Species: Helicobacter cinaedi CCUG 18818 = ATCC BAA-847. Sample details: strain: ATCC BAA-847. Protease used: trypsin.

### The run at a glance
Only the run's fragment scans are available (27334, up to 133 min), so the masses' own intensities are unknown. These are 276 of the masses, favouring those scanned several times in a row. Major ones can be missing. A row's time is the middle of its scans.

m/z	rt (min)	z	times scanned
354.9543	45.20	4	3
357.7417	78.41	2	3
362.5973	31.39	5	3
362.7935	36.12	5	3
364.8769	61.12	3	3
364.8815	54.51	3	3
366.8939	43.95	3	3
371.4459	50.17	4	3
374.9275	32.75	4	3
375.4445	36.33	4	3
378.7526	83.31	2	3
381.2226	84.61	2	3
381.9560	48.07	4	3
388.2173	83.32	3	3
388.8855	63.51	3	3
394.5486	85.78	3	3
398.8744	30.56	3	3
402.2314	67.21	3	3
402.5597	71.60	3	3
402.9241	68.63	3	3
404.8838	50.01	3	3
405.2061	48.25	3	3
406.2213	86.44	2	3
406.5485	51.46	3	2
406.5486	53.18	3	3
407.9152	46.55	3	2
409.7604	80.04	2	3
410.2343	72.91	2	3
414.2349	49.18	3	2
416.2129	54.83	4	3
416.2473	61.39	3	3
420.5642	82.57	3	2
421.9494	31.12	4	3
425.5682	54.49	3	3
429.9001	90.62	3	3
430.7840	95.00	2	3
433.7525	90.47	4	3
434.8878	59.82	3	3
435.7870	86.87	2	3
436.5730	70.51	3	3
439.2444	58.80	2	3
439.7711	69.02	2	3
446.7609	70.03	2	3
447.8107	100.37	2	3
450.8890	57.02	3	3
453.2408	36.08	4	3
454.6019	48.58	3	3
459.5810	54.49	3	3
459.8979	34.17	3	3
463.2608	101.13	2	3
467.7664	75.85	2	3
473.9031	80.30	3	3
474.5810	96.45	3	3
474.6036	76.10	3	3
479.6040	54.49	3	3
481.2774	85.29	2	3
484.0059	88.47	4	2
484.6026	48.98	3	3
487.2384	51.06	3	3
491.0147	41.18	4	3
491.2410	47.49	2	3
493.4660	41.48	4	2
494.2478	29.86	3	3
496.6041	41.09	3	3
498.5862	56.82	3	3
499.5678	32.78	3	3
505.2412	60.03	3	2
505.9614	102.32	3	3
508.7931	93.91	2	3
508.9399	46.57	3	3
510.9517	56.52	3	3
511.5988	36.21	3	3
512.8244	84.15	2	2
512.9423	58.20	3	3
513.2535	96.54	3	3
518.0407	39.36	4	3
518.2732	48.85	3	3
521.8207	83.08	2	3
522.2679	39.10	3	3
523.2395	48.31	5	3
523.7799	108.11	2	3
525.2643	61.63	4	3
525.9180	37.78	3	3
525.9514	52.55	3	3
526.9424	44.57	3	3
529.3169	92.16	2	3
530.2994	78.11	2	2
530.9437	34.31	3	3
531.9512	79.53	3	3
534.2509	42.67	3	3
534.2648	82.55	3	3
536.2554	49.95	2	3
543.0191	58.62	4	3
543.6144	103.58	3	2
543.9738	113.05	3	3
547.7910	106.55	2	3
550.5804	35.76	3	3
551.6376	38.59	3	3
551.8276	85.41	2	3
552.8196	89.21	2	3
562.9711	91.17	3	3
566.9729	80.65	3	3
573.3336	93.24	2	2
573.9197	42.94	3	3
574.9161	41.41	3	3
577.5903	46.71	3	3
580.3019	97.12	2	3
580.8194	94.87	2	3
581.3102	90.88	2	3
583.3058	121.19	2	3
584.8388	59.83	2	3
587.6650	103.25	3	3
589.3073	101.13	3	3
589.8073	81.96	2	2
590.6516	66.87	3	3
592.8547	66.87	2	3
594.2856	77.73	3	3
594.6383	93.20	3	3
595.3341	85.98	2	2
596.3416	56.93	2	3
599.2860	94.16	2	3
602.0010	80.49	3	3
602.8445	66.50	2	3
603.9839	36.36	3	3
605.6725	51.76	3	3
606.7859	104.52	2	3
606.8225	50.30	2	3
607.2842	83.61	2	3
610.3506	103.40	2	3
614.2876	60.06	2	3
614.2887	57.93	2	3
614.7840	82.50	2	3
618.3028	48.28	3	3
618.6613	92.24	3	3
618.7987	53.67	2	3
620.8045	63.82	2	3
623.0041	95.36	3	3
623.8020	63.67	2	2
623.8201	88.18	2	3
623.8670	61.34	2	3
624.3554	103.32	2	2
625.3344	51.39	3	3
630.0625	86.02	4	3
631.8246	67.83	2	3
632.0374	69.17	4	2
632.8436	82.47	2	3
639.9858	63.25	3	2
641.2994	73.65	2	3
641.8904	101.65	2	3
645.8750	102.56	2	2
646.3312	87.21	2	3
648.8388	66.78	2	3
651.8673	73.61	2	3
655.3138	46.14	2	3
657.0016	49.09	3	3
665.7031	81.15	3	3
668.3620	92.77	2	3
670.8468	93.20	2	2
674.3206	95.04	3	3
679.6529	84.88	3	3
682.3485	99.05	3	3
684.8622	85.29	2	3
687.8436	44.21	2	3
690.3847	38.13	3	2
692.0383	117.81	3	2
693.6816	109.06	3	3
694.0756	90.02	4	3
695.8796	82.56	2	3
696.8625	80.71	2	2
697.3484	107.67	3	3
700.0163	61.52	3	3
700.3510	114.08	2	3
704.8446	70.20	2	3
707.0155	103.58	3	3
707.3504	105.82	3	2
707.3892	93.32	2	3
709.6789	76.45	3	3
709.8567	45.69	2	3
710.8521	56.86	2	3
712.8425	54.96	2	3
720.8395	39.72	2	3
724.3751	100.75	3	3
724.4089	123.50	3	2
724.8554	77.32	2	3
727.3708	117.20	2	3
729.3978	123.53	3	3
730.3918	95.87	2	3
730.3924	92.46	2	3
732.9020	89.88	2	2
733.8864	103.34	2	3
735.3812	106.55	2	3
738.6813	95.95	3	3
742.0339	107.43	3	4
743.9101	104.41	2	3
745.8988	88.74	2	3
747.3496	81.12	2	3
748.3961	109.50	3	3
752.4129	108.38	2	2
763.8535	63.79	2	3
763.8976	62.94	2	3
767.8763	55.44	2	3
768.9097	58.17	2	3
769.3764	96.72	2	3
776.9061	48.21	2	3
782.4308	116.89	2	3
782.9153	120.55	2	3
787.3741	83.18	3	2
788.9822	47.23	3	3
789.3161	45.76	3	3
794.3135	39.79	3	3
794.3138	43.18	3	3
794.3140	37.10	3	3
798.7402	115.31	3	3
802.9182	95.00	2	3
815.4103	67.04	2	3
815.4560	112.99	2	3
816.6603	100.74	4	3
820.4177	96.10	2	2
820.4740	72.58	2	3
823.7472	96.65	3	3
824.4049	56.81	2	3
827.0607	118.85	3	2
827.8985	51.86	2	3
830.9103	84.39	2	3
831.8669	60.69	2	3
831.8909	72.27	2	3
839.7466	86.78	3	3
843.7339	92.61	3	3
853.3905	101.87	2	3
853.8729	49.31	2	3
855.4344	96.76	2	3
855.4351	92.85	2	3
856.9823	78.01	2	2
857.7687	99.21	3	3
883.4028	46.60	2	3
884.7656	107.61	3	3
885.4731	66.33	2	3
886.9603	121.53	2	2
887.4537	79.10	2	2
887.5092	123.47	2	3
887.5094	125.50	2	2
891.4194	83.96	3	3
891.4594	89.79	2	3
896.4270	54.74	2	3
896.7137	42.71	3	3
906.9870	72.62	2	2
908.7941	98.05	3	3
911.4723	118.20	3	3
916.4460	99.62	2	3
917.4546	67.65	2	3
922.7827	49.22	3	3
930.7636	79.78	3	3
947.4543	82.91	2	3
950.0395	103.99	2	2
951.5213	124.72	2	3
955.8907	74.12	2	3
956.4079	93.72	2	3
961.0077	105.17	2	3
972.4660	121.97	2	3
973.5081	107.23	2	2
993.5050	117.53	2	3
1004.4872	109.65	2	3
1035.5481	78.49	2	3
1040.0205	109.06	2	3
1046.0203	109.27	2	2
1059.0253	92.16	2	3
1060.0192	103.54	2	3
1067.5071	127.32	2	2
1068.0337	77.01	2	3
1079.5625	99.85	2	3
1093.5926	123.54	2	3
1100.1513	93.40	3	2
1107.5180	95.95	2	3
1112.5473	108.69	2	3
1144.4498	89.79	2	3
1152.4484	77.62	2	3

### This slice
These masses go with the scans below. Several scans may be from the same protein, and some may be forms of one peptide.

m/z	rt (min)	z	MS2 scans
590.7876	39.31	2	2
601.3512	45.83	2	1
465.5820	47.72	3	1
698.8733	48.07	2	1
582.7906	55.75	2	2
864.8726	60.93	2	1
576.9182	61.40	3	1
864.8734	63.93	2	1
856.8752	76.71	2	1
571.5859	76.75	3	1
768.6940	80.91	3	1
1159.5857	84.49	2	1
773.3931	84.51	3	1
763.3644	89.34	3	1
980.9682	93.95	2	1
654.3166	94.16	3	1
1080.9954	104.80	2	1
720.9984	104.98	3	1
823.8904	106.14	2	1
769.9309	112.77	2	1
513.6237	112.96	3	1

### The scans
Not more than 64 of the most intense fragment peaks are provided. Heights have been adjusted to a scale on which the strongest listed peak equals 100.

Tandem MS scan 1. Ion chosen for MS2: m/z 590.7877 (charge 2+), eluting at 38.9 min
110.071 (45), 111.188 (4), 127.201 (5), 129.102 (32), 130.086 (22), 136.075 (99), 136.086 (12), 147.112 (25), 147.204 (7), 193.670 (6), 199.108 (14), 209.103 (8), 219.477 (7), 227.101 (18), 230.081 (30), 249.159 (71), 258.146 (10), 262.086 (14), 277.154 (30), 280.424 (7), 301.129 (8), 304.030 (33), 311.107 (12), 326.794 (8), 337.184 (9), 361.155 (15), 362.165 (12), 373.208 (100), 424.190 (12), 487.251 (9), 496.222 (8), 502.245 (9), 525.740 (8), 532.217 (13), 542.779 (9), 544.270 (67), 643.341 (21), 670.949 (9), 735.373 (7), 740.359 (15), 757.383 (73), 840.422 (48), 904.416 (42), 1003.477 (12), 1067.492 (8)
Shortlist:
* IYM[Oxidation]NVGNPEK (very strong)
From: Phosphoenolpyruvate synthase (ppsA, A0AAI8QG50)
Fragment ions: y1 (147.112) | y3 (373.208) | y4 (487.251) | y5 (544.270) | y6 (643.341) | y7 (757.383) | y8 (904.416) | y9 (1067.492) | b2 (277.154) | b3 (424.190) | y1-H2O (129.102) | y1-NH3 (130.086) | y2-H2O (258.146) | y7-NH3 (740.359) | y8-CH4SO (840.422) | y9-CH4SO (1003.477) | a2 (249.159) | internal-PE-CO (199.108) | internal-PE (227.101) | internal-M[Oxidation]N (262.086) | internal-YM[Oxidation] (311.107) | internal-M[Oxidation]NV (361.155) | imm Y (136.075)

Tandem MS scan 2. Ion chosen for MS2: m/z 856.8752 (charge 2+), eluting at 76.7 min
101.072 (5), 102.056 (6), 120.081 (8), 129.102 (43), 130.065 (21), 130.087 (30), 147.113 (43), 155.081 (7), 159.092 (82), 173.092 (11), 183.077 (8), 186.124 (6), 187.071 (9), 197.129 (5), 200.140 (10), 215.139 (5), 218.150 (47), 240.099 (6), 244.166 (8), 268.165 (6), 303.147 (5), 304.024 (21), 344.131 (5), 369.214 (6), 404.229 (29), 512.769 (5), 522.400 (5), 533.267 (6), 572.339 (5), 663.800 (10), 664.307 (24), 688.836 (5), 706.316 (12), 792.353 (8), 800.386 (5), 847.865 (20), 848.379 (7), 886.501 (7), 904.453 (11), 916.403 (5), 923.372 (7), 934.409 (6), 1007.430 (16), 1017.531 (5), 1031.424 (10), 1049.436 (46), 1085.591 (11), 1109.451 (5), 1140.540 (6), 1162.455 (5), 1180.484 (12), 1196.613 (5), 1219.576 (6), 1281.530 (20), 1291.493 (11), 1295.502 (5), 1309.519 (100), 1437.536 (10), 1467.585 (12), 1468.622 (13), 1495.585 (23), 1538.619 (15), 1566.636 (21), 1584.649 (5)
Shortlist:
* EAGEYRPMDMEWAK (very strong)
From: Phosphoenolpyruvate synthase (ppsA, A0AAI8QG50)
Fragment ions: y1 (147.113) | y2 (218.150) | y3 (404.229) | y4 (533.267) | y5 (664.307) | y8 (1007.430) | y10++ (663.800) | y13++ (792.353) | b6 (706.316) | b8 (934.409) | b9 (1049.436) | b10 (1180.484) | b11 (1309.519) | b12 (1495.585) | b13 (1566.636) | y1-H2O (129.102) | y1-NH3 (130.087) | y2-H2O (200.140) | b2-H2O (183.077) | b3-H2O (240.099) | b8-H2O (916.403) | b9-H2O (1031.424) | b10-H2O (1162.455) | a1 (102.056) | a2 (173.092) | a11 (1281.530) | precursor-H2O++ (847.865) | internal-GE (187.071) | imm W (159.092)

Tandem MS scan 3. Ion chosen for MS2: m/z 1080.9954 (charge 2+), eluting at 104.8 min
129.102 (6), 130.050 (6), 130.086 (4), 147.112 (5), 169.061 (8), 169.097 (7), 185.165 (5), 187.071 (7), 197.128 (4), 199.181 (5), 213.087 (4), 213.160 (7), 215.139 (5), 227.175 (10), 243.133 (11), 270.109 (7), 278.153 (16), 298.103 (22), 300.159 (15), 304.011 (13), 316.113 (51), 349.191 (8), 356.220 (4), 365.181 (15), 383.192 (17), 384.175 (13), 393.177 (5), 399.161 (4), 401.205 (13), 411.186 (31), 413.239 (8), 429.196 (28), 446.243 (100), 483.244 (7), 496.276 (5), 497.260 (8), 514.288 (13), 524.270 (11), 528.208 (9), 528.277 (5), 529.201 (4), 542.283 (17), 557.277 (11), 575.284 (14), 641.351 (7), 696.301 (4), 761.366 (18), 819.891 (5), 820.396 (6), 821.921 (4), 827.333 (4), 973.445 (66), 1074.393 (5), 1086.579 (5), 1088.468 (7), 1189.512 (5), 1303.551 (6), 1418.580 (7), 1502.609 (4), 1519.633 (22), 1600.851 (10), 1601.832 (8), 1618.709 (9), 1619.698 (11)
Shortlist:
* EGEILVTDNTDPDWEPAMK picked at isotope +1 (very strong)
From: Phosphoenolpyruvate synthase (ppsA, A0AAI8QG50)
Fragment ions: y1 (147.112) | y2 (278.153) | y3 (349.191) | y4 (446.243) | y5 (575.284) | y6 (761.366) | y8 (973.445) | y9 (1088.468) | y10 (1189.512) | y11 (1303.551) | y12 (1418.580) | y13 (1519.633) | y14 (1618.709) | b2 (187.071) | b3 (316.113) | b4 (429.196) | b5 (542.283) | b6 (641.351) | y1-H2O (129.102) | y1-NH3 (130.086) | y5-H2O (557.277) | y13-NH3 (1502.609) | b2-H2O (169.061) | b3-H2O (298.103) | b4-H2O (411.186) | b5-H2O (524.270) | a4 (401.205) | a5 (514.288) | internal-PA (169.097) | internal-LV-CO (185.165) | internal-IL-CO (199.181) | internal-DP (213.087) | internal-LV (213.160) | internal-EI-CO (215.139) | internal-IL (227.175) | internal-EI (243.133) | internal-EIL (356.220) | internal-GEIL (413.239) | internal-PDWE (528.208) | internal-PDWEPA (696.301)

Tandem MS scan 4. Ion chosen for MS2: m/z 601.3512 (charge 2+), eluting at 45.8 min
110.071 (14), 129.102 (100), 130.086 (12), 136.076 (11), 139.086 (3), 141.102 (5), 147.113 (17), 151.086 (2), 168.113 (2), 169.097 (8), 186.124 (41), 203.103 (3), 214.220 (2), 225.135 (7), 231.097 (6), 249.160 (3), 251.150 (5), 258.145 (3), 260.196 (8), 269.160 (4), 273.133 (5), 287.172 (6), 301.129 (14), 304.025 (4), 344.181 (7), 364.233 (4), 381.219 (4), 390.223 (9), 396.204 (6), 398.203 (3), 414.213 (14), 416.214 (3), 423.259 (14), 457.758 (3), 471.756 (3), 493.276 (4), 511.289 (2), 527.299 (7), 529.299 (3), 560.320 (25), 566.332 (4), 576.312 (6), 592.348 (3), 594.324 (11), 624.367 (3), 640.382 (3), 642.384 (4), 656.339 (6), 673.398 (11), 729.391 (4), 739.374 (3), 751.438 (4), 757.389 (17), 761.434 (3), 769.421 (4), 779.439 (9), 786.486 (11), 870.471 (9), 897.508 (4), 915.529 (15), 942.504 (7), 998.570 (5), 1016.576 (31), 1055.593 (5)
Shortlist:
* GKTELIHYIK (very strong)
From: Phosphoenolpyruvate synthase (ppsA, A0AAI8QG50)
Fragment ions: y1 (147.113) | y2 (260.196) | y3 (423.259) | y4 (560.320) | y5 (673.398) | y6 (786.486) | y7 (915.529) | y8 (1016.576) | b2 (186.124) | b3 (287.172) | b4 (416.214) | b5 (529.299) | b6 (642.384) | b7 (779.439) | b7++ (390.223) | b8 (942.504) | b8++ (471.756) | b9 (1055.593) | y1-H2O (129.102) | y1-NH3 (130.086) | y8-H2O (998.570) | b2-H2O (168.113) | b2-NH3 (169.097) | b3-H2O (269.160) | b4-H2O (398.203) | b5-H2O (511.289) | b6-H2O (624.367) | b7-H2O (761.434) | b7-H2O++ (381.219) | precursor-H2O++ (592.348) | internal-TE-CO (203.103) | internal-TE (231.097) | internal-IH (251.150) | internal-HY-CO (273.133) | internal-HY (301.129) | internal-TEL (344.181) | internal-LIH (364.233) | internal-IHY (414.213) | internal-ELIH (493.276) | internal-LIHY (527.299) | imm H (110.071) | imm Y (136.076)

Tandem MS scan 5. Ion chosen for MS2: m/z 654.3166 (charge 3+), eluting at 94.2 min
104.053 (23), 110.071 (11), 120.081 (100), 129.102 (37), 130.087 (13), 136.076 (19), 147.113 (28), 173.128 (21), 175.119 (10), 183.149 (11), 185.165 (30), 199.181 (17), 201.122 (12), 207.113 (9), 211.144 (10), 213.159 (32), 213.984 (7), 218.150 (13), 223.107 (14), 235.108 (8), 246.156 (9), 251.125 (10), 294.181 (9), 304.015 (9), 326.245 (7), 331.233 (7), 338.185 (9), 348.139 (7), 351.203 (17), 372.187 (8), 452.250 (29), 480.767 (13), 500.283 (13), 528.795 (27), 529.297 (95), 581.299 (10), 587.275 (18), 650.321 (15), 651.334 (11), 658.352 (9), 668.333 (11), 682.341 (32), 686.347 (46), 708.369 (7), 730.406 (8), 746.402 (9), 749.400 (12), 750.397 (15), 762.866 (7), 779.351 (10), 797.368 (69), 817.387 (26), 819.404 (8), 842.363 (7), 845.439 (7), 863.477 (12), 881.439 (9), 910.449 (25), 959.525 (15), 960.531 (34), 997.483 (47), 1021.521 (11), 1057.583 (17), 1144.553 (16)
Shortlist:
* ADKGSAGVMFSIDTETGFK (very strong)
From: Phosphoenolpyruvate synthase (ppsA, A0AAI8QG50)
Fragment ions: y1 (147.113) | y2 (294.181) | y3 (351.203) | y4 (452.250) | y5 (581.299) | y6 (682.341) | y7 (797.368) | y8 (910.449) | y9 (997.483) | y10 (1144.553) | b4 (372.187) | b7 (587.275) | b8 (686.347) | b9 (817.387) | y1-H2O (129.102) | y1-NH3 (130.087) | y7-H2O (779.351) | b8-H2O (668.333) | a8 (658.352) | internal-SI-CO (173.128) | internal-SI (201.122) | internal-FS-CO (207.113) | internal-FS (235.108) | imm M (104.053) | imm F (120.081)

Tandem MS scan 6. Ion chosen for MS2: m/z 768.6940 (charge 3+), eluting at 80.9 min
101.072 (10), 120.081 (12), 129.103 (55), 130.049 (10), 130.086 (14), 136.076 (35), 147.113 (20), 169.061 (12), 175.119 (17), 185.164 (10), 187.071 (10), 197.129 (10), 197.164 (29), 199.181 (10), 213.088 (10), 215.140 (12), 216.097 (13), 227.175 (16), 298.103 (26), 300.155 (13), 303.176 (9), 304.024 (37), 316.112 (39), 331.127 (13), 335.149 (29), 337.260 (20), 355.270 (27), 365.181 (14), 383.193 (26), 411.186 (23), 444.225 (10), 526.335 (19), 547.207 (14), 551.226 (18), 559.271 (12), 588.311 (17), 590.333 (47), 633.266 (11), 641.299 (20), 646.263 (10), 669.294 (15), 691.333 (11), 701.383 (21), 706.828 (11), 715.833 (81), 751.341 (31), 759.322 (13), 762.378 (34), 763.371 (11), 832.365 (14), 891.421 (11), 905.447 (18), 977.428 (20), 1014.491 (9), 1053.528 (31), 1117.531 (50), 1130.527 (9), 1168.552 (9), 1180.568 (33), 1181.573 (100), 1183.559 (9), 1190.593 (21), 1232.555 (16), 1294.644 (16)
Shortlist:
* EGEILVTDNTDPDWEPAM[Oxidation]KK (strong)
From: Phosphoenolpyruvate synthase (ppsA, A0AAI8QG50)
Fragment ions: y1 (147.113) | y5 (590.333) | y7 (905.447) | y9 (1117.531) | y9++ (559.271) | y10 (1232.555) | y14++ (832.365) | b2 (187.071) | b3 (316.112) | y1-H2O (129.103) | y1-NH3 (130.086) | y5-CH4SO (526.335) | y7-H2O++ (444.225) | y9-CH4SO (1053.528) | b2-H2O (169.061) | b3-H2O (298.103) | b4-H2O (411.186) | internal-GEI (300.155)

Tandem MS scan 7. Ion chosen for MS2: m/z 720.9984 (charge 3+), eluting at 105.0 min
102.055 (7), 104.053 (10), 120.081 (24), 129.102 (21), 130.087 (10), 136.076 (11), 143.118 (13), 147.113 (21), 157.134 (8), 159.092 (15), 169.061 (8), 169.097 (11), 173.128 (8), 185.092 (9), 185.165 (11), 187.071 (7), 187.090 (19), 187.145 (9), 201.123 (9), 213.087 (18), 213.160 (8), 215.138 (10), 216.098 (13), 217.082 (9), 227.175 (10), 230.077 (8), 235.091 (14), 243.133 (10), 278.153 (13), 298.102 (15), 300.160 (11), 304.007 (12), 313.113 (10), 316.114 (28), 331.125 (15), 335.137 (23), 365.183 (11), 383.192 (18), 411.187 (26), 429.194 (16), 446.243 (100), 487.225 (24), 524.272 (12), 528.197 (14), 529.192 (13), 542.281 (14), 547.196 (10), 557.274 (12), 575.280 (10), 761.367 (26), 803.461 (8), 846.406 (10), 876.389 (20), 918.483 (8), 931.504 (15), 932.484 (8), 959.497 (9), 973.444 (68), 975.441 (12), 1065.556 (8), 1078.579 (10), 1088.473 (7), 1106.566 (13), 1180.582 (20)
Shortlist:
* EGEILVTDNTDPDWEPAMK picked at isotope +1 (very strong)
From: Phosphoenolpyruvate synthase (ppsA, A0AAI8QG50)
Fragment ions: y1 (147.113) | y2 (278.153) | y4 (446.243) | y5 (575.280) | y6 (761.367) | y7 (876.389) | y8 (973.444) | y8++ (487.225) | y9 (1088.473) | b2 (187.071) | b3 (316.114) | b4 (429.194) | b5 (542.281) | y1-H2O (129.102) | y1-NH3 (130.087) | y5-H2O (557.274) | b2-H2O (169.061) | b3-H2O (298.102) | b4-H2O (411.187) | b5-H2O (524.272) | a1 (102.055) | internal-PA (169.097) | internal-VT-CO (173.128) | internal-DP-CO (185.092) | internal-LV-CO (185.165) | internal-VT (201.123) | internal-DP (213.087) | internal-LV (213.160) | internal-EI-CO (215.138) | internal-NT (216.098) | internal-TD (217.082) | internal-IL (227.175) | internal-DN (230.077) | internal-EI (243.133) | internal-TDN-H2O (313.113) | internal-TDN (331.125) | imm M (104.053) | imm W (159.092)

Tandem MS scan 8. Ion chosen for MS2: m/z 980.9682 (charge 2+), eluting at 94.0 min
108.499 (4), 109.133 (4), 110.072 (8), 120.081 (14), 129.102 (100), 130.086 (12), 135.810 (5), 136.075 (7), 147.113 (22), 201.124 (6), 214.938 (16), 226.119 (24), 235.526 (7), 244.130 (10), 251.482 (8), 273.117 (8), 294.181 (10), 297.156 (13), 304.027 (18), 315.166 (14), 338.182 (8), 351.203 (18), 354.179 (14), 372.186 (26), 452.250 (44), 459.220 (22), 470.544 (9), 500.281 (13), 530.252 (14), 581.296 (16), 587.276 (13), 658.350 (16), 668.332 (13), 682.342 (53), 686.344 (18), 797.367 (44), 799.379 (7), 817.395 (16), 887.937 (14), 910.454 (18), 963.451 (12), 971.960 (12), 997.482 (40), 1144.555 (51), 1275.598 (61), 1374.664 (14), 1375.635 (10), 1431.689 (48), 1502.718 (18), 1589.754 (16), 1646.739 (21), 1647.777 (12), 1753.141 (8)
Same neutral mass as scan 5, in a different charge state and at about the same time. Recurring here: scan 5's y3, y4, y5, y6, y7, y8, y9 and y10.
Shortlist:
* ADKGSAGVMFSIDTETGFK (very strong)
From: Phosphoenolpyruvate synthase (ppsA, A0AAI8QG50)
Fragment ions: y1 (147.113) | y2 (294.181) | y3 (351.203) | y4 (452.250) | y5 (581.296) | y6 (682.342) | y7 (797.367) | y8 (910.454) | y9 (997.482) | y10 (1144.555) | y11 (1275.598) | y12 (1374.664) | y13 (1431.689) | y14 (1502.718) | y15 (1589.754) | y17++ (887.937) | b3 (315.166) | b4 (372.186) | b5 (459.220) | b6 (530.252) | b7 (587.276) | b8 (686.344) | b9 (817.395) | y1-H2O (129.102) | y1-NH3 (130.086) | b3-H2O (297.156) | b4-H2O (354.179) | b8-H2O (668.332) | b9-H2O (799.379) | a8 (658.350) | precursor-H2O++ (971.960) | internal-SI (201.124) | internal-DK (244.130) | internal-GSAG (273.117) | imm F (120.081)

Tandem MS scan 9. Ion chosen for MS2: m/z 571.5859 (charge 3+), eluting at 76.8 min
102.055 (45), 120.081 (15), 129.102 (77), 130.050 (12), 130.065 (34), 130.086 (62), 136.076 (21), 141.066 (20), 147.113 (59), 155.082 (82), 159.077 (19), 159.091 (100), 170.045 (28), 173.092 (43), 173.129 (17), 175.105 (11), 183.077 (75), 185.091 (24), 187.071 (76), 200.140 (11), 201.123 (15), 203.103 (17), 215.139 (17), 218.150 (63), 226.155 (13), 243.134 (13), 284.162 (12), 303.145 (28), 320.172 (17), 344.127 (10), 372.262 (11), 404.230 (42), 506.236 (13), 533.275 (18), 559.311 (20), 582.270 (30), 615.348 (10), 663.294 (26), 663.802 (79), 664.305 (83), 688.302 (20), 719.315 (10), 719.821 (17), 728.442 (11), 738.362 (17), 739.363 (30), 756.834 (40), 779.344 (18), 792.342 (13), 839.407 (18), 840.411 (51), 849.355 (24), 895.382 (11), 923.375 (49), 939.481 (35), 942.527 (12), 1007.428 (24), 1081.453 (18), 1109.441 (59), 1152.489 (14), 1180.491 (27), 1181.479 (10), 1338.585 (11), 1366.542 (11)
The same neutral mass as scan 2, at another charge and at about the same time. The peaks in common include scan 2's y1, y2, y3, y4, y5, y8, y10++ and y13++.
Shortlist:
* EAGEYRPMDMEWAK (very strong)
From: Phosphoenolpyruvate synthase (ppsA, A0AAI8QG50)
Fragment ions: y1 (147.113) | y2 (218.150) | y3 (404.230) | y4 (533.275) | y5 (664.305) | y6 (779.344) | y8 (1007.428) | y9++ (582.270) | y10++ (663.802) | y12++ (756.834) | y13++ (792.342) | b10 (1180.491) | y1-H2O (129.102) | y1-NH3 (130.086) | y2-H2O (200.140) | y2-NH3 (201.123) | y11-H2O++ (719.315) | y11-NH3++ (719.821) | b2-H2O (183.077) | b6-H2O (688.302) | a1 (102.055) | a2 (173.092) | a10 (1152.489) | internal-GE-CO (159.077) | internal-GE (187.071) | internal-YR (320.172) | internal-PMD (344.127) | internal-GEYR (506.236) | imm Y (136.076) | imm W (159.091)

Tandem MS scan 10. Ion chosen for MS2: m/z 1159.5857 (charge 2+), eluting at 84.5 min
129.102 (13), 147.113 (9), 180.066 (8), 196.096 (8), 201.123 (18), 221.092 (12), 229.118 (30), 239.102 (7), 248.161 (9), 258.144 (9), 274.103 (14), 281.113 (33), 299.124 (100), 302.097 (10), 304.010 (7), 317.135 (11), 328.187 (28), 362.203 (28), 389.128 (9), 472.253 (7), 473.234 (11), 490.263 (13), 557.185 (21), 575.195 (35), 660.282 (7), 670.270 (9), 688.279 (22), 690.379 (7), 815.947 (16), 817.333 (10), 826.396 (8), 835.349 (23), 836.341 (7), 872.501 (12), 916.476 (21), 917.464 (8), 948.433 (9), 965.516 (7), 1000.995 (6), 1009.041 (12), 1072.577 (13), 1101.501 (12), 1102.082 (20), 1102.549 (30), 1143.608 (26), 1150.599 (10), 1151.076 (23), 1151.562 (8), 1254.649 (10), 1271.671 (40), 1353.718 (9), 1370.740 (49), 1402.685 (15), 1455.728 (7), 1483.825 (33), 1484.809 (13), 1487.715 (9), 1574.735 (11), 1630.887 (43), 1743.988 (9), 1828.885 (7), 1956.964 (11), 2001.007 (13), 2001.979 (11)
Shortlist:
* DGESGEIFIVQARPETVQSQK (very strong)
From: Phosphoenolpyruvate synthase (ppsA, A0AAI8QG50)
Fragment ions: y1 (147.113) | y3 (362.203) | y4 (490.263) | y6 (690.379) | y8 (916.476) | y9 (1072.577) | y10 (1143.608) | y11 (1271.671) | y12 (1370.740) | y13 (1483.825) | y14 (1630.887) | y14++ (815.947) | y15 (1743.988) | y15++ (872.501) | y17++ (965.516) | y18++ (1009.041) | y20++ (1102.082) | b3 (302.097) | b4 (389.128) | b6 (575.195) | b7 (688.279) | b8 (835.349) | b9 (948.433) | b13 (1402.685) | b18 (1956.964) | y1-H2O (129.102) | y2-NH3 (258.144) | y4-H2O (472.253) | y4-NH3 (473.234) | y11-NH3 (1254.649) | y12-NH3 (1353.718) | b6-H2O (557.185) | b7-H2O (670.270) | b8-H2O (817.333) | a3 (274.103) | a7 (660.282) | precursor-NH3++ (1151.076) | internal-TV (201.123)

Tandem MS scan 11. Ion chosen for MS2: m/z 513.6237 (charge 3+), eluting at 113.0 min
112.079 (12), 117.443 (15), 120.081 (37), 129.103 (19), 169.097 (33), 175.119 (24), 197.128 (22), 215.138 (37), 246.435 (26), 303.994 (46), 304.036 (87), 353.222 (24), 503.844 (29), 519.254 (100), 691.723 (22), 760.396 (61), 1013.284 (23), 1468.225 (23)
Shortlist:
* EIGVPAIVGAIGATDR (weak)
From: Phosphoenolpyruvate synthase (ppsA, A0AAI8QG50), if the peptide is right
Fragment ions: y1 (175.119) | y5 (519.254) | y8 (760.396) | a2 (215.138)

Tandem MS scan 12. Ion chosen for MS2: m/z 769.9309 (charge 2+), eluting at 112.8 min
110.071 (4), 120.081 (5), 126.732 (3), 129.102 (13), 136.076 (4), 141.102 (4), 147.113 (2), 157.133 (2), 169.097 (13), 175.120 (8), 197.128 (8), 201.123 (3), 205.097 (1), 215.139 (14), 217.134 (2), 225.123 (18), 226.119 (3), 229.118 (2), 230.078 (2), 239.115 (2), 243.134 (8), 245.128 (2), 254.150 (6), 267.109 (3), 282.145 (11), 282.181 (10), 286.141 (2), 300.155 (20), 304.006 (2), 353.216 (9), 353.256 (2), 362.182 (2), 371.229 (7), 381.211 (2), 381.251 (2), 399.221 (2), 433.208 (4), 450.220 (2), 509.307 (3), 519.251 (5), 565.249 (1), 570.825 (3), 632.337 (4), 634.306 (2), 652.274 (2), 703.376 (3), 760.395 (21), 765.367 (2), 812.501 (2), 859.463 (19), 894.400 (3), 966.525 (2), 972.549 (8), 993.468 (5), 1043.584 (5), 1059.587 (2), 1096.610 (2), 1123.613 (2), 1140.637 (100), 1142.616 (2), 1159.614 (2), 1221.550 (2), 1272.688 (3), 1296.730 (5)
Shortlist:
* EIGVPAIVGAIGATDR (very strong)
From: Phosphoenolpyruvate synthase (ppsA, A0AAI8QG50)
Fragment ions: y1 (175.120) | y5 (519.251) | y6 (632.337) | y7 (703.376) | y8 (760.395) | y9 (859.463) | y10 (972.549) | y11 (1043.584) | y12 (1140.637) | y12++ (570.825) | y14 (1296.730) | b2 (243.134) | b3 (300.155) | b4 (399.221) | y12-NH3 (1123.613) | b2-H2O (225.123) | b3-H2O (282.145) | b4-H2O (381.211) | a2 (215.139) | a4 (371.229) | internal-PA-CO (141.102) | internal-PA (169.097) | internal-VP (197.128) | internal-GVP (254.150) | internal-PAI (282.181) | internal-VPAI (381.251) | internal-PAIVGA (509.307)

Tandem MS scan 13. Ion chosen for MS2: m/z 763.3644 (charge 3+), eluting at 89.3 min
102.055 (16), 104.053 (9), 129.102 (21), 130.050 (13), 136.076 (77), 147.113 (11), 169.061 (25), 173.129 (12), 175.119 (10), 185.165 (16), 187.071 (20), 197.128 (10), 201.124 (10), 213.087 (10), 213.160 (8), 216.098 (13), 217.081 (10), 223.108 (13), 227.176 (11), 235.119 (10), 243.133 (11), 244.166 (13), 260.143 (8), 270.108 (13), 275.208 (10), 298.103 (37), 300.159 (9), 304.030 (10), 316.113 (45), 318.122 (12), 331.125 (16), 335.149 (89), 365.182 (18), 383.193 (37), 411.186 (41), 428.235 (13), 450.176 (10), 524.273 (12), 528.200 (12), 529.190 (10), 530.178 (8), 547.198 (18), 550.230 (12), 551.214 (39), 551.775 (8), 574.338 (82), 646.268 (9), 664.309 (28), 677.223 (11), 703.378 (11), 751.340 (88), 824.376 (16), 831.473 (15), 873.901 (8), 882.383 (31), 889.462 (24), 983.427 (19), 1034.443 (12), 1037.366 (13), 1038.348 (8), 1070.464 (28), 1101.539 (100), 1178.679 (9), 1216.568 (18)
Relative to scan 6, this peptide measures about 15.99 Da lighter. Shared peaks include scan 6's b2, b3 and y1. Shifted by that mass, divided by the ion's charge: that scan's y5 to 574.338, y7 to 889.462, y9 to 1101.539, y10 to 1216.568, y14++ to 824.376.
Shortlist:
* EGEILVTDNTDPDWEPAMKK (very strong)
From: Phosphoenolpyruvate synthase (ppsA, A0AAI8QG50)
Fragment ions: y1 (147.113) | y2 (275.208) | y5 (574.338) | y6 (703.378) | y7 (889.462) | y9 (1101.539) | y10 (1216.568) | y14++ (824.376) | y15++ (873.901) | b2 (187.071) | b3 (316.113) | y1-H2O (129.102) | b2-H2O (169.061) | b3-H2O (298.103) | b4-H2O (411.186) | b5-H2O (524.273) | a1 (102.055) | internal-TDN (331.125) | internal-PAMK (428.235) | imm M (104.053)

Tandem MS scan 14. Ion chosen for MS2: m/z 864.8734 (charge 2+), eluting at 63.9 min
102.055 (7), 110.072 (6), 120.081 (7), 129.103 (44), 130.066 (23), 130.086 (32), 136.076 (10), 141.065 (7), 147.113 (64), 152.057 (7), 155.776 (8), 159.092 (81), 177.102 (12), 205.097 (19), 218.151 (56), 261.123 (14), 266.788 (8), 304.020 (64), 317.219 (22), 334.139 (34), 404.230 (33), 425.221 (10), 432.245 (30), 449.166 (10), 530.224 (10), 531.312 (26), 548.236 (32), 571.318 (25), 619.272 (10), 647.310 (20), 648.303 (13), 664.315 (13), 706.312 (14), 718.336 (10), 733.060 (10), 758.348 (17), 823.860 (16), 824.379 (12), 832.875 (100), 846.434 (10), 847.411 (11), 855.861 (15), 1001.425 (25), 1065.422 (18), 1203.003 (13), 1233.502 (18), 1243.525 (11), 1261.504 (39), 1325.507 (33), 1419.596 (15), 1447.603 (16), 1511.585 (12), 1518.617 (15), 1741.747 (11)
Against scan 9, the neutral mass is about 16.00 Da heavier. Shared peaks include that scan's y1, y2, y3 and y5.
Shortlist:
* EAGEYRPM[Oxidation]DMEWAK (strong)
From: Phosphoenolpyruvate synthase (ppsA, A0AAI8QG50)
Fragment ions: y1 (147.113) | y2 (218.151) | y3 (404.230) | y5 (664.315) | b6 (706.312) | b9 (1065.422) | b11 (1325.507) | b12 (1511.585) | y1-H2O (129.103) | y1-NH3 (130.086) | b9-CH4SO (1001.425) | b11-CH4SO (1261.504) | a1 (102.055) | precursor-CH4SO++ (832.875) | precursor-H2O++ (855.861) | imm Y (136.076) | imm W (159.092)

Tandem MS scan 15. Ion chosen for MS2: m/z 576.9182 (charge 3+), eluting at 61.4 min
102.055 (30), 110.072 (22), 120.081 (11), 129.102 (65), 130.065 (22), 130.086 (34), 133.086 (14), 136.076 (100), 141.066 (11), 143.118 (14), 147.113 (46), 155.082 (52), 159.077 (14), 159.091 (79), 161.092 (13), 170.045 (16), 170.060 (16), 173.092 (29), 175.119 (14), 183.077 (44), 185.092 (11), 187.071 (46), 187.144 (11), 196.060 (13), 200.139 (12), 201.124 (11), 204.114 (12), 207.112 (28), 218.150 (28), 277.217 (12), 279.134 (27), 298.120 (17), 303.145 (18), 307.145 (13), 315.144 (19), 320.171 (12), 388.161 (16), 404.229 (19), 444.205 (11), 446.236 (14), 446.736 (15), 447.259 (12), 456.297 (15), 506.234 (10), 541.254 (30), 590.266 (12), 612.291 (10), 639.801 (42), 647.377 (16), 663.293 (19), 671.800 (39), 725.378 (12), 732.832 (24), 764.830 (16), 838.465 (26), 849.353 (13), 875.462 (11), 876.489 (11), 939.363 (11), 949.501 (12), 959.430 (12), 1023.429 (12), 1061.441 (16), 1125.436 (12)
Same neutral mass as scan 14, at another charge, but 3 min earlier. A modification may sit on another residue here, which would move the fragments between the two sites. The peaks in common include that scan's y1, y2 and y3.
Shortlist:
* EAGEYRPMDM[Oxidation]EWAK (moderate)
* EAGEYRPM[Oxidation]DMEWAK (very weak)
The site of the modification is ambiguous.
From: Phosphoenolpyruvate synthase (ppsA, A0AAI8QG50)
Fragment ions under the best match: y1 (147.113) | y2 (218.150) | y3 (404.229) | y8 (1023.429) | y9++ (590.266) | y10++ (671.800) | y12++ (764.830) | y1-H2O (129.102) | y1-NH3 (130.086) | y2-H2O (200.139) | y2-NH3 (201.124) | y8-CH4SO (959.430) | y10-CH4SO++ (639.801) | y12-CH4SO++ (732.832) | b2-H2O (183.077) | a1 (102.055) | a2 (173.092) | internal-GEYR (506.234) | imm Y (136.076) | imm W (159.091)

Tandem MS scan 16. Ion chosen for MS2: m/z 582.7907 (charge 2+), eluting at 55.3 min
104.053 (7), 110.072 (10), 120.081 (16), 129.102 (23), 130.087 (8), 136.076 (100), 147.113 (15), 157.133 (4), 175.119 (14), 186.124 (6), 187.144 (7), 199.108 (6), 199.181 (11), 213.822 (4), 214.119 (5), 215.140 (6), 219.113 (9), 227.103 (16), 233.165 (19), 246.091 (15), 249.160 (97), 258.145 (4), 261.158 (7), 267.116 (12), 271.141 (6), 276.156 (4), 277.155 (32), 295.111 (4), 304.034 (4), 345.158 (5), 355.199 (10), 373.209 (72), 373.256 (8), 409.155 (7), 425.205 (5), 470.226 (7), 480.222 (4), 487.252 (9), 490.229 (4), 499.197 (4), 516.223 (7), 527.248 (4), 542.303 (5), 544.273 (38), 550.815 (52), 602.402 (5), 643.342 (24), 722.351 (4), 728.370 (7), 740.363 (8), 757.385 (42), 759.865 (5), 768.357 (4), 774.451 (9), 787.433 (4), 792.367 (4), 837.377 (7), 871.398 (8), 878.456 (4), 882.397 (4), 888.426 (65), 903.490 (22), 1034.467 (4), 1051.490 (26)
Relative to scan 1, this peptide measures about 15.99 Da lighter. The peaks in common include that scan's b2, y1, y3, y4, y5, y6 and y7. Moved by the same mass: that scan's y8 to 888.426, y9 to 1051.490.
Shortlist:
* IYMNVGNPEK (very strong)
From: Phosphoenolpyruvate synthase (ppsA, A0AAI8QG50)
Fragment ions: y1 (147.113) | y2 (276.156) | y3 (373.209) | y4 (487.252) | y5 (544.273) | y6 (643.342) | y7 (757.385) | y8 (888.426) | y9 (1051.490) | b2 (277.155) | b7 (792.367) | y1-H2O (129.102) | y1-NH3 (130.087) | y2-H2O (258.145) | y3-H2O (355.199) | y4-NH3 (470.226) | y5-NH3 (527.248) | y7-NH3 (740.363) | y9-NH3 (1034.467) | a2 (249.160) | internal-NV-CO (186.124) | internal-PE-CO (199.108) | internal-NV (214.119) | internal-PE (227.103) | internal-MN (246.091) | internal-YM-CO (267.116) | internal-NVG (271.141) | internal-YM (295.111) | internal-MNV (345.158) | internal-YMN (409.155) | imm M (104.053) | imm Y (136.076)

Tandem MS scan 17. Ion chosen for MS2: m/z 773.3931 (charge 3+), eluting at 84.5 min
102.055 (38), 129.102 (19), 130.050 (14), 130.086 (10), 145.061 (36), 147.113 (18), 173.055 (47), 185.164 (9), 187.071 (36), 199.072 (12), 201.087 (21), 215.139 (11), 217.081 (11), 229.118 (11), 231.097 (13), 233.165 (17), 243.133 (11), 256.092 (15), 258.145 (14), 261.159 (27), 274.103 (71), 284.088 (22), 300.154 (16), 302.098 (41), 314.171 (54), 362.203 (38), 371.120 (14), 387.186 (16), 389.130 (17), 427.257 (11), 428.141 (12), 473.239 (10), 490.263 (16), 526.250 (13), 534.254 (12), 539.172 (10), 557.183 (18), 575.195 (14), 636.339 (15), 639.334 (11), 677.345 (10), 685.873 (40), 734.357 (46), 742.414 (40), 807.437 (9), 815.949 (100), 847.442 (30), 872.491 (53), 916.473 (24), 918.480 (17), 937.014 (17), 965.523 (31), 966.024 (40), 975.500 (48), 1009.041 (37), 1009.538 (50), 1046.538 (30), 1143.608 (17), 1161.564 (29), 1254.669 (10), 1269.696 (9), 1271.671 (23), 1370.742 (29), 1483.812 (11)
The same neutral mass as scan 10, in a different charge state and at about the same time. Shared peaks include scan 10's y10, y11, y12, y13, y14++, y15++, y17++ and y18++.
Shortlist:
* DGESGEIFIVQARPETVQSQK (very strong)
From: Phosphoenolpyruvate synthase (ppsA, A0AAI8QG50)
Fragment ions: y1 (147.113) | y3 (362.203) | y4 (490.263) | y8 (916.473) | y10 (1143.608) | y11 (1271.671) | y11++ (636.339) | y12 (1370.742) | y12++ (685.873) | y13 (1483.812) | y13++ (742.414) | y14++ (815.949) | y15++ (872.491) | y16++ (937.014) | y17++ (965.523) | y18++ (1009.041) | b2 (173.055) | b3 (302.098) | b4 (389.130) | b6 (575.195) | y1-H2O (129.102) | y1-NH3 (130.086) | y2-NH3 (258.145) | y4-NH3 (473.239) | y14-NH3++ (807.437) | b3-H2O (284.088) | b4-H2O (371.120) | b5-H2O (428.141) | b6-H2O (557.183) | a2 (145.061) | a3 (274.103) | internal-GE (187.071) | internal-ES-H2O (199.072) | internal-EI-CO (215.139) | internal-ES (217.081) | internal-ET (231.097) | internal-IF-CO (233.165) | internal-EI (243.133) | internal-IF (261.159) | internal-GEI (300.154) | internal-SGEI (387.186) | imm E (102.055) | y17++ isotope (966.024) | y18++ isotope (1009.538)

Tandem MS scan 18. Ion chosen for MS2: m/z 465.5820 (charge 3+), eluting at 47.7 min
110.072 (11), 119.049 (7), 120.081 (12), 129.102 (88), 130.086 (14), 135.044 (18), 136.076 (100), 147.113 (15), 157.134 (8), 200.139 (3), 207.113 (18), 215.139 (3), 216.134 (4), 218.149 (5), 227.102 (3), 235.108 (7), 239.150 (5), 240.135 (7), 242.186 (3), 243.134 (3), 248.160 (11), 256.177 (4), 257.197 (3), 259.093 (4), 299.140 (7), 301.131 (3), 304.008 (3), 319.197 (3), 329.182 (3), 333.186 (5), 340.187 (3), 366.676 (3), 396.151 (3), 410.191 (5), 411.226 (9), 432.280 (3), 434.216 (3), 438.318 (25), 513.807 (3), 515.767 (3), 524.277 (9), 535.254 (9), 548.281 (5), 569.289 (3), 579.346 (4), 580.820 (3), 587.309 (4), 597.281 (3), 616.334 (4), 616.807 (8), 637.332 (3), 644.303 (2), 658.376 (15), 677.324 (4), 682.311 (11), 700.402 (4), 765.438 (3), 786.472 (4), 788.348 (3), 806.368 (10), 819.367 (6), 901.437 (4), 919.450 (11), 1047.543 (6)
Shortlist:
* YAIKIEEHYTK (very strong)
From: Phosphoenolpyruvate synthase (ppsA, A0AAI8QG50)
Fragment ions: y1 (147.113) | y2 (248.160) | y3 (411.226) | y4 (548.281) | y5 (677.324) | y6 (806.368) | y7 (919.450) | y8 (1047.543) | y8++ (524.277) | y9++ (580.820) | y10++ (616.334) | b2 (235.108) | y1-H2O (129.102) | y1-NH3 (130.086) | y7-H2O (901.437) | y8-NH3++ (515.767) | b6-H2O (700.402) | a2 (207.113) | internal-IE-CO (215.139) | internal-IK (242.186) | internal-IE (243.134) | internal-EE (259.093) | internal-HY (301.131) | internal-EEH (396.151) | imm H (110.072) | imm Y (136.076)

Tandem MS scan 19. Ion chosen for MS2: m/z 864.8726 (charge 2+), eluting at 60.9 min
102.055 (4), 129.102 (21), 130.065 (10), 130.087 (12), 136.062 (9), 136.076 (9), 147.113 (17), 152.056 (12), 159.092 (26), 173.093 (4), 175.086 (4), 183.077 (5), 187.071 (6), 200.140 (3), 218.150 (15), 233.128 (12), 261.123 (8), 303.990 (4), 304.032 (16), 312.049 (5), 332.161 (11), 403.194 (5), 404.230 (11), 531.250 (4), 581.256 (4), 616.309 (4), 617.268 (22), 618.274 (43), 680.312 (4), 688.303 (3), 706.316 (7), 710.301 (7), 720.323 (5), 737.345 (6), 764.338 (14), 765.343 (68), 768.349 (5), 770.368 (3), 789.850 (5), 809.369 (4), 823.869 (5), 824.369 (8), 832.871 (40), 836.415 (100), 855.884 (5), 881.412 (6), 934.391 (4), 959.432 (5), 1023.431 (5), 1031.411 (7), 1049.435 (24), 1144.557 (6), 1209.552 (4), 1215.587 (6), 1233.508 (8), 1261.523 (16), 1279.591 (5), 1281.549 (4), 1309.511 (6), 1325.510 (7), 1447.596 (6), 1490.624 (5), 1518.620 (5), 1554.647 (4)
The same precursor as scan 14, but 3 min earlier. A modification may sit on another residue here, which would move the fragments between the two sites. The peaks in common include scan 14's b6, b11, y1, y2 and y3.
Shortlist:
* EAGEYRPMDM[Oxidation]EWAK (strong)
From: Phosphoenolpyruvate synthase (ppsA, A0AAI8QG50)
Fragment ions: y1 (147.113) | y2 (218.150) | y3 (404.230) | y5 (680.312) | y8 (1023.431) | b6 (706.316) | b9 (1049.435) | b11 (1325.510) | y1-H2O (129.102) | y1-NH3 (130.087) | y2-H2O (200.140) | y5-CH4SO (616.309) | y8-CH4SO (959.432) | y9-H2O++ (581.256) | b2-H2O (183.077) | b6-H2O (688.303) | b9-H2O (1031.411) | b11-CH4SO (1261.523) | b12-CH4SO (1447.596) | a1 (102.055) | a2 (173.093) | precursor-CH4SO++ (832.871) | imm Y (136.076) | imm W (159.092)

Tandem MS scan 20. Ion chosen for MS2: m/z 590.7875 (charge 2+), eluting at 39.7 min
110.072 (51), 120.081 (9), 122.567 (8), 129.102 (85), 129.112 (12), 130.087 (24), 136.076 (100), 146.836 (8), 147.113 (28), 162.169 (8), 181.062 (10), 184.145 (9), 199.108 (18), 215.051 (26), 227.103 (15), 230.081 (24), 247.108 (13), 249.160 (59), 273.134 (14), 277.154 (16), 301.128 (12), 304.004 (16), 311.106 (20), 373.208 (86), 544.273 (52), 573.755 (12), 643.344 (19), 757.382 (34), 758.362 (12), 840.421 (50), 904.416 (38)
Same precursor as scan 1. The peaks in common include that scan's b2, y1, y3, y5, y6, y7 and y8.
Shortlist:
* IYM[Oxidation]NVGNPEK (very strong)
From: Phosphoenolpyruvate synthase (ppsA, A0AAI8QG50)
Fragment ions: y1 (147.113) | y3 (373.208) | y5 (544.273) | y6 (643.344) | y7 (757.382) | y8 (904.416) | b2 (277.154) | y1-H2O (129.102) | y1-NH3 (130.087) | y8-CH4SO (840.421) | a2 (249.160) | internal-PE-CO (199.108) | internal-PE (227.103) | internal-YM[Oxidation] (311.106) | imm Y (136.076)

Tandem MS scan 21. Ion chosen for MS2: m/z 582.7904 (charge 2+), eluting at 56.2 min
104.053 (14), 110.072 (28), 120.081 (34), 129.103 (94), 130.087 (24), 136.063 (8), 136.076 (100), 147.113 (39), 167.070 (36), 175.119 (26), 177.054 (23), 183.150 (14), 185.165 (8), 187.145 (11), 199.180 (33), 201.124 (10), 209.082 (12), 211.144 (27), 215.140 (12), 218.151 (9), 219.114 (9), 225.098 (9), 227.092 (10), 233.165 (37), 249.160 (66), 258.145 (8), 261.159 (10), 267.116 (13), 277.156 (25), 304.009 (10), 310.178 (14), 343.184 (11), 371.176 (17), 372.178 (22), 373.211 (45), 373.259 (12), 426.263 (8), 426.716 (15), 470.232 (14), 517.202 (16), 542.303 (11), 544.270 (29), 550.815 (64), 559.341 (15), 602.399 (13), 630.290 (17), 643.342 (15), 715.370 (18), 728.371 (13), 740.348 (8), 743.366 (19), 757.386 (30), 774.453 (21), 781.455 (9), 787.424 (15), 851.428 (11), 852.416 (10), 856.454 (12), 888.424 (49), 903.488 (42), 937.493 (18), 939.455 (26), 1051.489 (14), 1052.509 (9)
The same precursor as scan 16. Recurring here: scan 16's b2, y1, y3, y5, y6, y7, y8 and y9.
Shortlist:
* IYMNVGNPEK (very strong)
From: Phosphoenolpyruvate synthase (ppsA, A0AAI8QG50)
Fragment ions: y1 (147.113) | y3 (373.211) | y5 (544.270) | y6 (643.342) | y7 (757.386) | y8 (888.424) | y9 (1051.489) | b2 (277.156) | y1-H2O (129.103) | y1-NH3 (130.087) | y2-H2O (258.145) | y7-NH3 (740.348) | a2 (249.160) | imm M (104.053) | imm Y (136.076)

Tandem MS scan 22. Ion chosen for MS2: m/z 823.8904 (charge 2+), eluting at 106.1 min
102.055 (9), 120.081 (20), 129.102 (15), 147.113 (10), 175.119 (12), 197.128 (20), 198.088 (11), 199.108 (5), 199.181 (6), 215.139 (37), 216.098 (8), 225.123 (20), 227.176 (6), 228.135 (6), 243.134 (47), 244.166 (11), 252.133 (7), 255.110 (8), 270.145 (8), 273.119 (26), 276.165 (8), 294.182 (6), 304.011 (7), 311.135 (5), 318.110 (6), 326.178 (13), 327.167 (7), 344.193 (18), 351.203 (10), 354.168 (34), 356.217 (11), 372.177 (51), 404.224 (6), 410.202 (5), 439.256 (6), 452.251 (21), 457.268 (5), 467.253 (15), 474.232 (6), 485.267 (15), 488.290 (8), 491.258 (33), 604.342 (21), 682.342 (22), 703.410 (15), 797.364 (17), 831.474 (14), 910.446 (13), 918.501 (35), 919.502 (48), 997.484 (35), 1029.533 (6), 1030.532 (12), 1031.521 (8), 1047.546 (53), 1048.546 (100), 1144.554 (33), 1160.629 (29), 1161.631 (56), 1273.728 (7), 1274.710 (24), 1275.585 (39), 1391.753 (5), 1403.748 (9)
Against scan 8, this peptide measures about 314.16 Da lighter. The peaks in common include that scan's y3, y4, y6, y7, y8, y9, y10 and y11. Shifted by that mass: scan 8's b6 to 216.098 (b3 here), b7 to 273.119 (b4 here).
Shortlist:
* GSAGVMFSIDTETGFK (very strong)
From: Phosphoenolpyruvate synthase (ppsA, A0AAI8QG50)
Fragment ions: y1 (147.113) | y2 (294.182) | y3 (351.203) | y4 (452.251) | y6 (682.342) | y7 (797.364) | y8 (910.446) | y9 (997.484) | y10 (1144.554) | y11 (1275.585) | b3 (216.098) | b4 (273.119) | y1-H2O (129.102) | b3-H2O (198.088) | b4-H2O (255.110) | internal-AGV (228.135) | imm E (102.055) | imm F (120.081)
Apparently also in the isolation window: ELELIESQVLSQTR (2+, m/z 822.94): y1 (175.119) | b2 (243.134) | y2 (276.165) | b3 (372.177) | y3 (404.224) | y4 (491.258) | y5 (604.342) | y6 (703.410) | y7 (831.474) | y8 (918.501) | y9 (1047.546) | y10 (1160.629)

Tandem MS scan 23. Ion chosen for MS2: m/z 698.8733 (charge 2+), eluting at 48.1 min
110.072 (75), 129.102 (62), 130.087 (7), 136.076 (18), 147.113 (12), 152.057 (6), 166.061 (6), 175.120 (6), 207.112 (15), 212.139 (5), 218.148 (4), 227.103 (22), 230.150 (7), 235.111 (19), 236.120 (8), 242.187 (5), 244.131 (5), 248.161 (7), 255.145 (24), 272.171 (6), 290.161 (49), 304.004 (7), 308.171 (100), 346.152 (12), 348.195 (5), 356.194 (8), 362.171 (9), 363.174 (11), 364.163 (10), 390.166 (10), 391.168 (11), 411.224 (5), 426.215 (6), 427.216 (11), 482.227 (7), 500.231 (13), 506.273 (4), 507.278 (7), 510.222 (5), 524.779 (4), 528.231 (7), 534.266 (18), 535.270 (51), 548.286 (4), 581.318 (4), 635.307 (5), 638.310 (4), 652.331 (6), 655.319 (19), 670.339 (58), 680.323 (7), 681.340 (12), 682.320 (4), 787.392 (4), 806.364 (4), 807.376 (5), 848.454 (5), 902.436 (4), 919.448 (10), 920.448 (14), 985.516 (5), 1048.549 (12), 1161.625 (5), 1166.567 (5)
Shortlist:
* YAIKIEEHYTK picked at isotope +2 (very strong)
From: Phosphoenolpyruvate synthase (ppsA, A0AAI8QG50)
Fragment ions: y1 (147.113) | y2 (248.161) | y3 (411.224) | y4 (548.286) | y6 (806.364) | y7 (919.448) | b2 (235.111) | b3 (348.195) | y1-H2O (129.102) | y1-NH3 (130.087) | y2-H2O (230.150) | y7-NH3 (902.436) | a2 (207.112) | imm H (110.072) | imm Y (136.076) | y7 isotope (920.448)

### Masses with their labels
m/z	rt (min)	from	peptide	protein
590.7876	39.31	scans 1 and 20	IYM[Oxidation]NVGNPEK	ppsA
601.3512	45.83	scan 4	GKTELIHYIK	ppsA
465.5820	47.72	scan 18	YAIKIEEHYTK	ppsA
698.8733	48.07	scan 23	YAIKIEEHYTK picked at isotope +2	ppsA
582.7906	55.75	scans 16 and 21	IYMNVGNPEK	ppsA
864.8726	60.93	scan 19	EAGEYRPMDM[Oxidation]EWAK	ppsA
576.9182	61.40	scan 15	EAGEYRPMDM[Oxidation]EWAK (site uncertain)	ppsA
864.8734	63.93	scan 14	EAGEYRPM[Oxidation]DMEWAK	ppsA
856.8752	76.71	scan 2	EAGEYRPMDMEWAK	ppsA
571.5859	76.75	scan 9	EAGEYRPMDMEWAK	ppsA
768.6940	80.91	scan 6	EGEILVTDNTDPDWEPAM[Oxidation]KK	ppsA
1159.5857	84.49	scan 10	DGESGEIFIVQARPETVQSQK	ppsA
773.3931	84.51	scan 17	DGESGEIFIVQARPETVQSQK	ppsA
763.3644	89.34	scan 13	EGEILVTDNTDPDWEPAMKK	ppsA
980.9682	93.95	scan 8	ADKGSAGVMFSIDTETGFK	ppsA
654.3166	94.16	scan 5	ADKGSAGVMFSIDTETGFK	ppsA
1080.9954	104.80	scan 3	EGEILVTDNTDPDWEPAMK picked at isotope +1	ppsA
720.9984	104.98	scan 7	EGEILVTDNTDPDWEPAMK picked at isotope +1	ppsA
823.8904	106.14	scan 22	GSAGVMFSIDTETGFK	ppsA
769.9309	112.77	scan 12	EIGVPAIVGAIGATDR	ppsA
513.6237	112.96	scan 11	EIGVPAIVGAIGATDR (uncertain)	ppsA, if the peptide is right

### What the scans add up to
- Scans 1, 2, 3, 4, 5, 6, 7, 8, 9, 10, 12, 13, 14, 15, 16, 17, 18, 19, 20, 21, 22 and 23: 10 peptides of Phosphoenolpyruvate synthase (ppsA, A0AAI8QG50). These scans cover residues 148-157, 194-212, 300-345, 398-417, 438-453 and 496-505 of its 809 residues. Scan 11 may belong here too.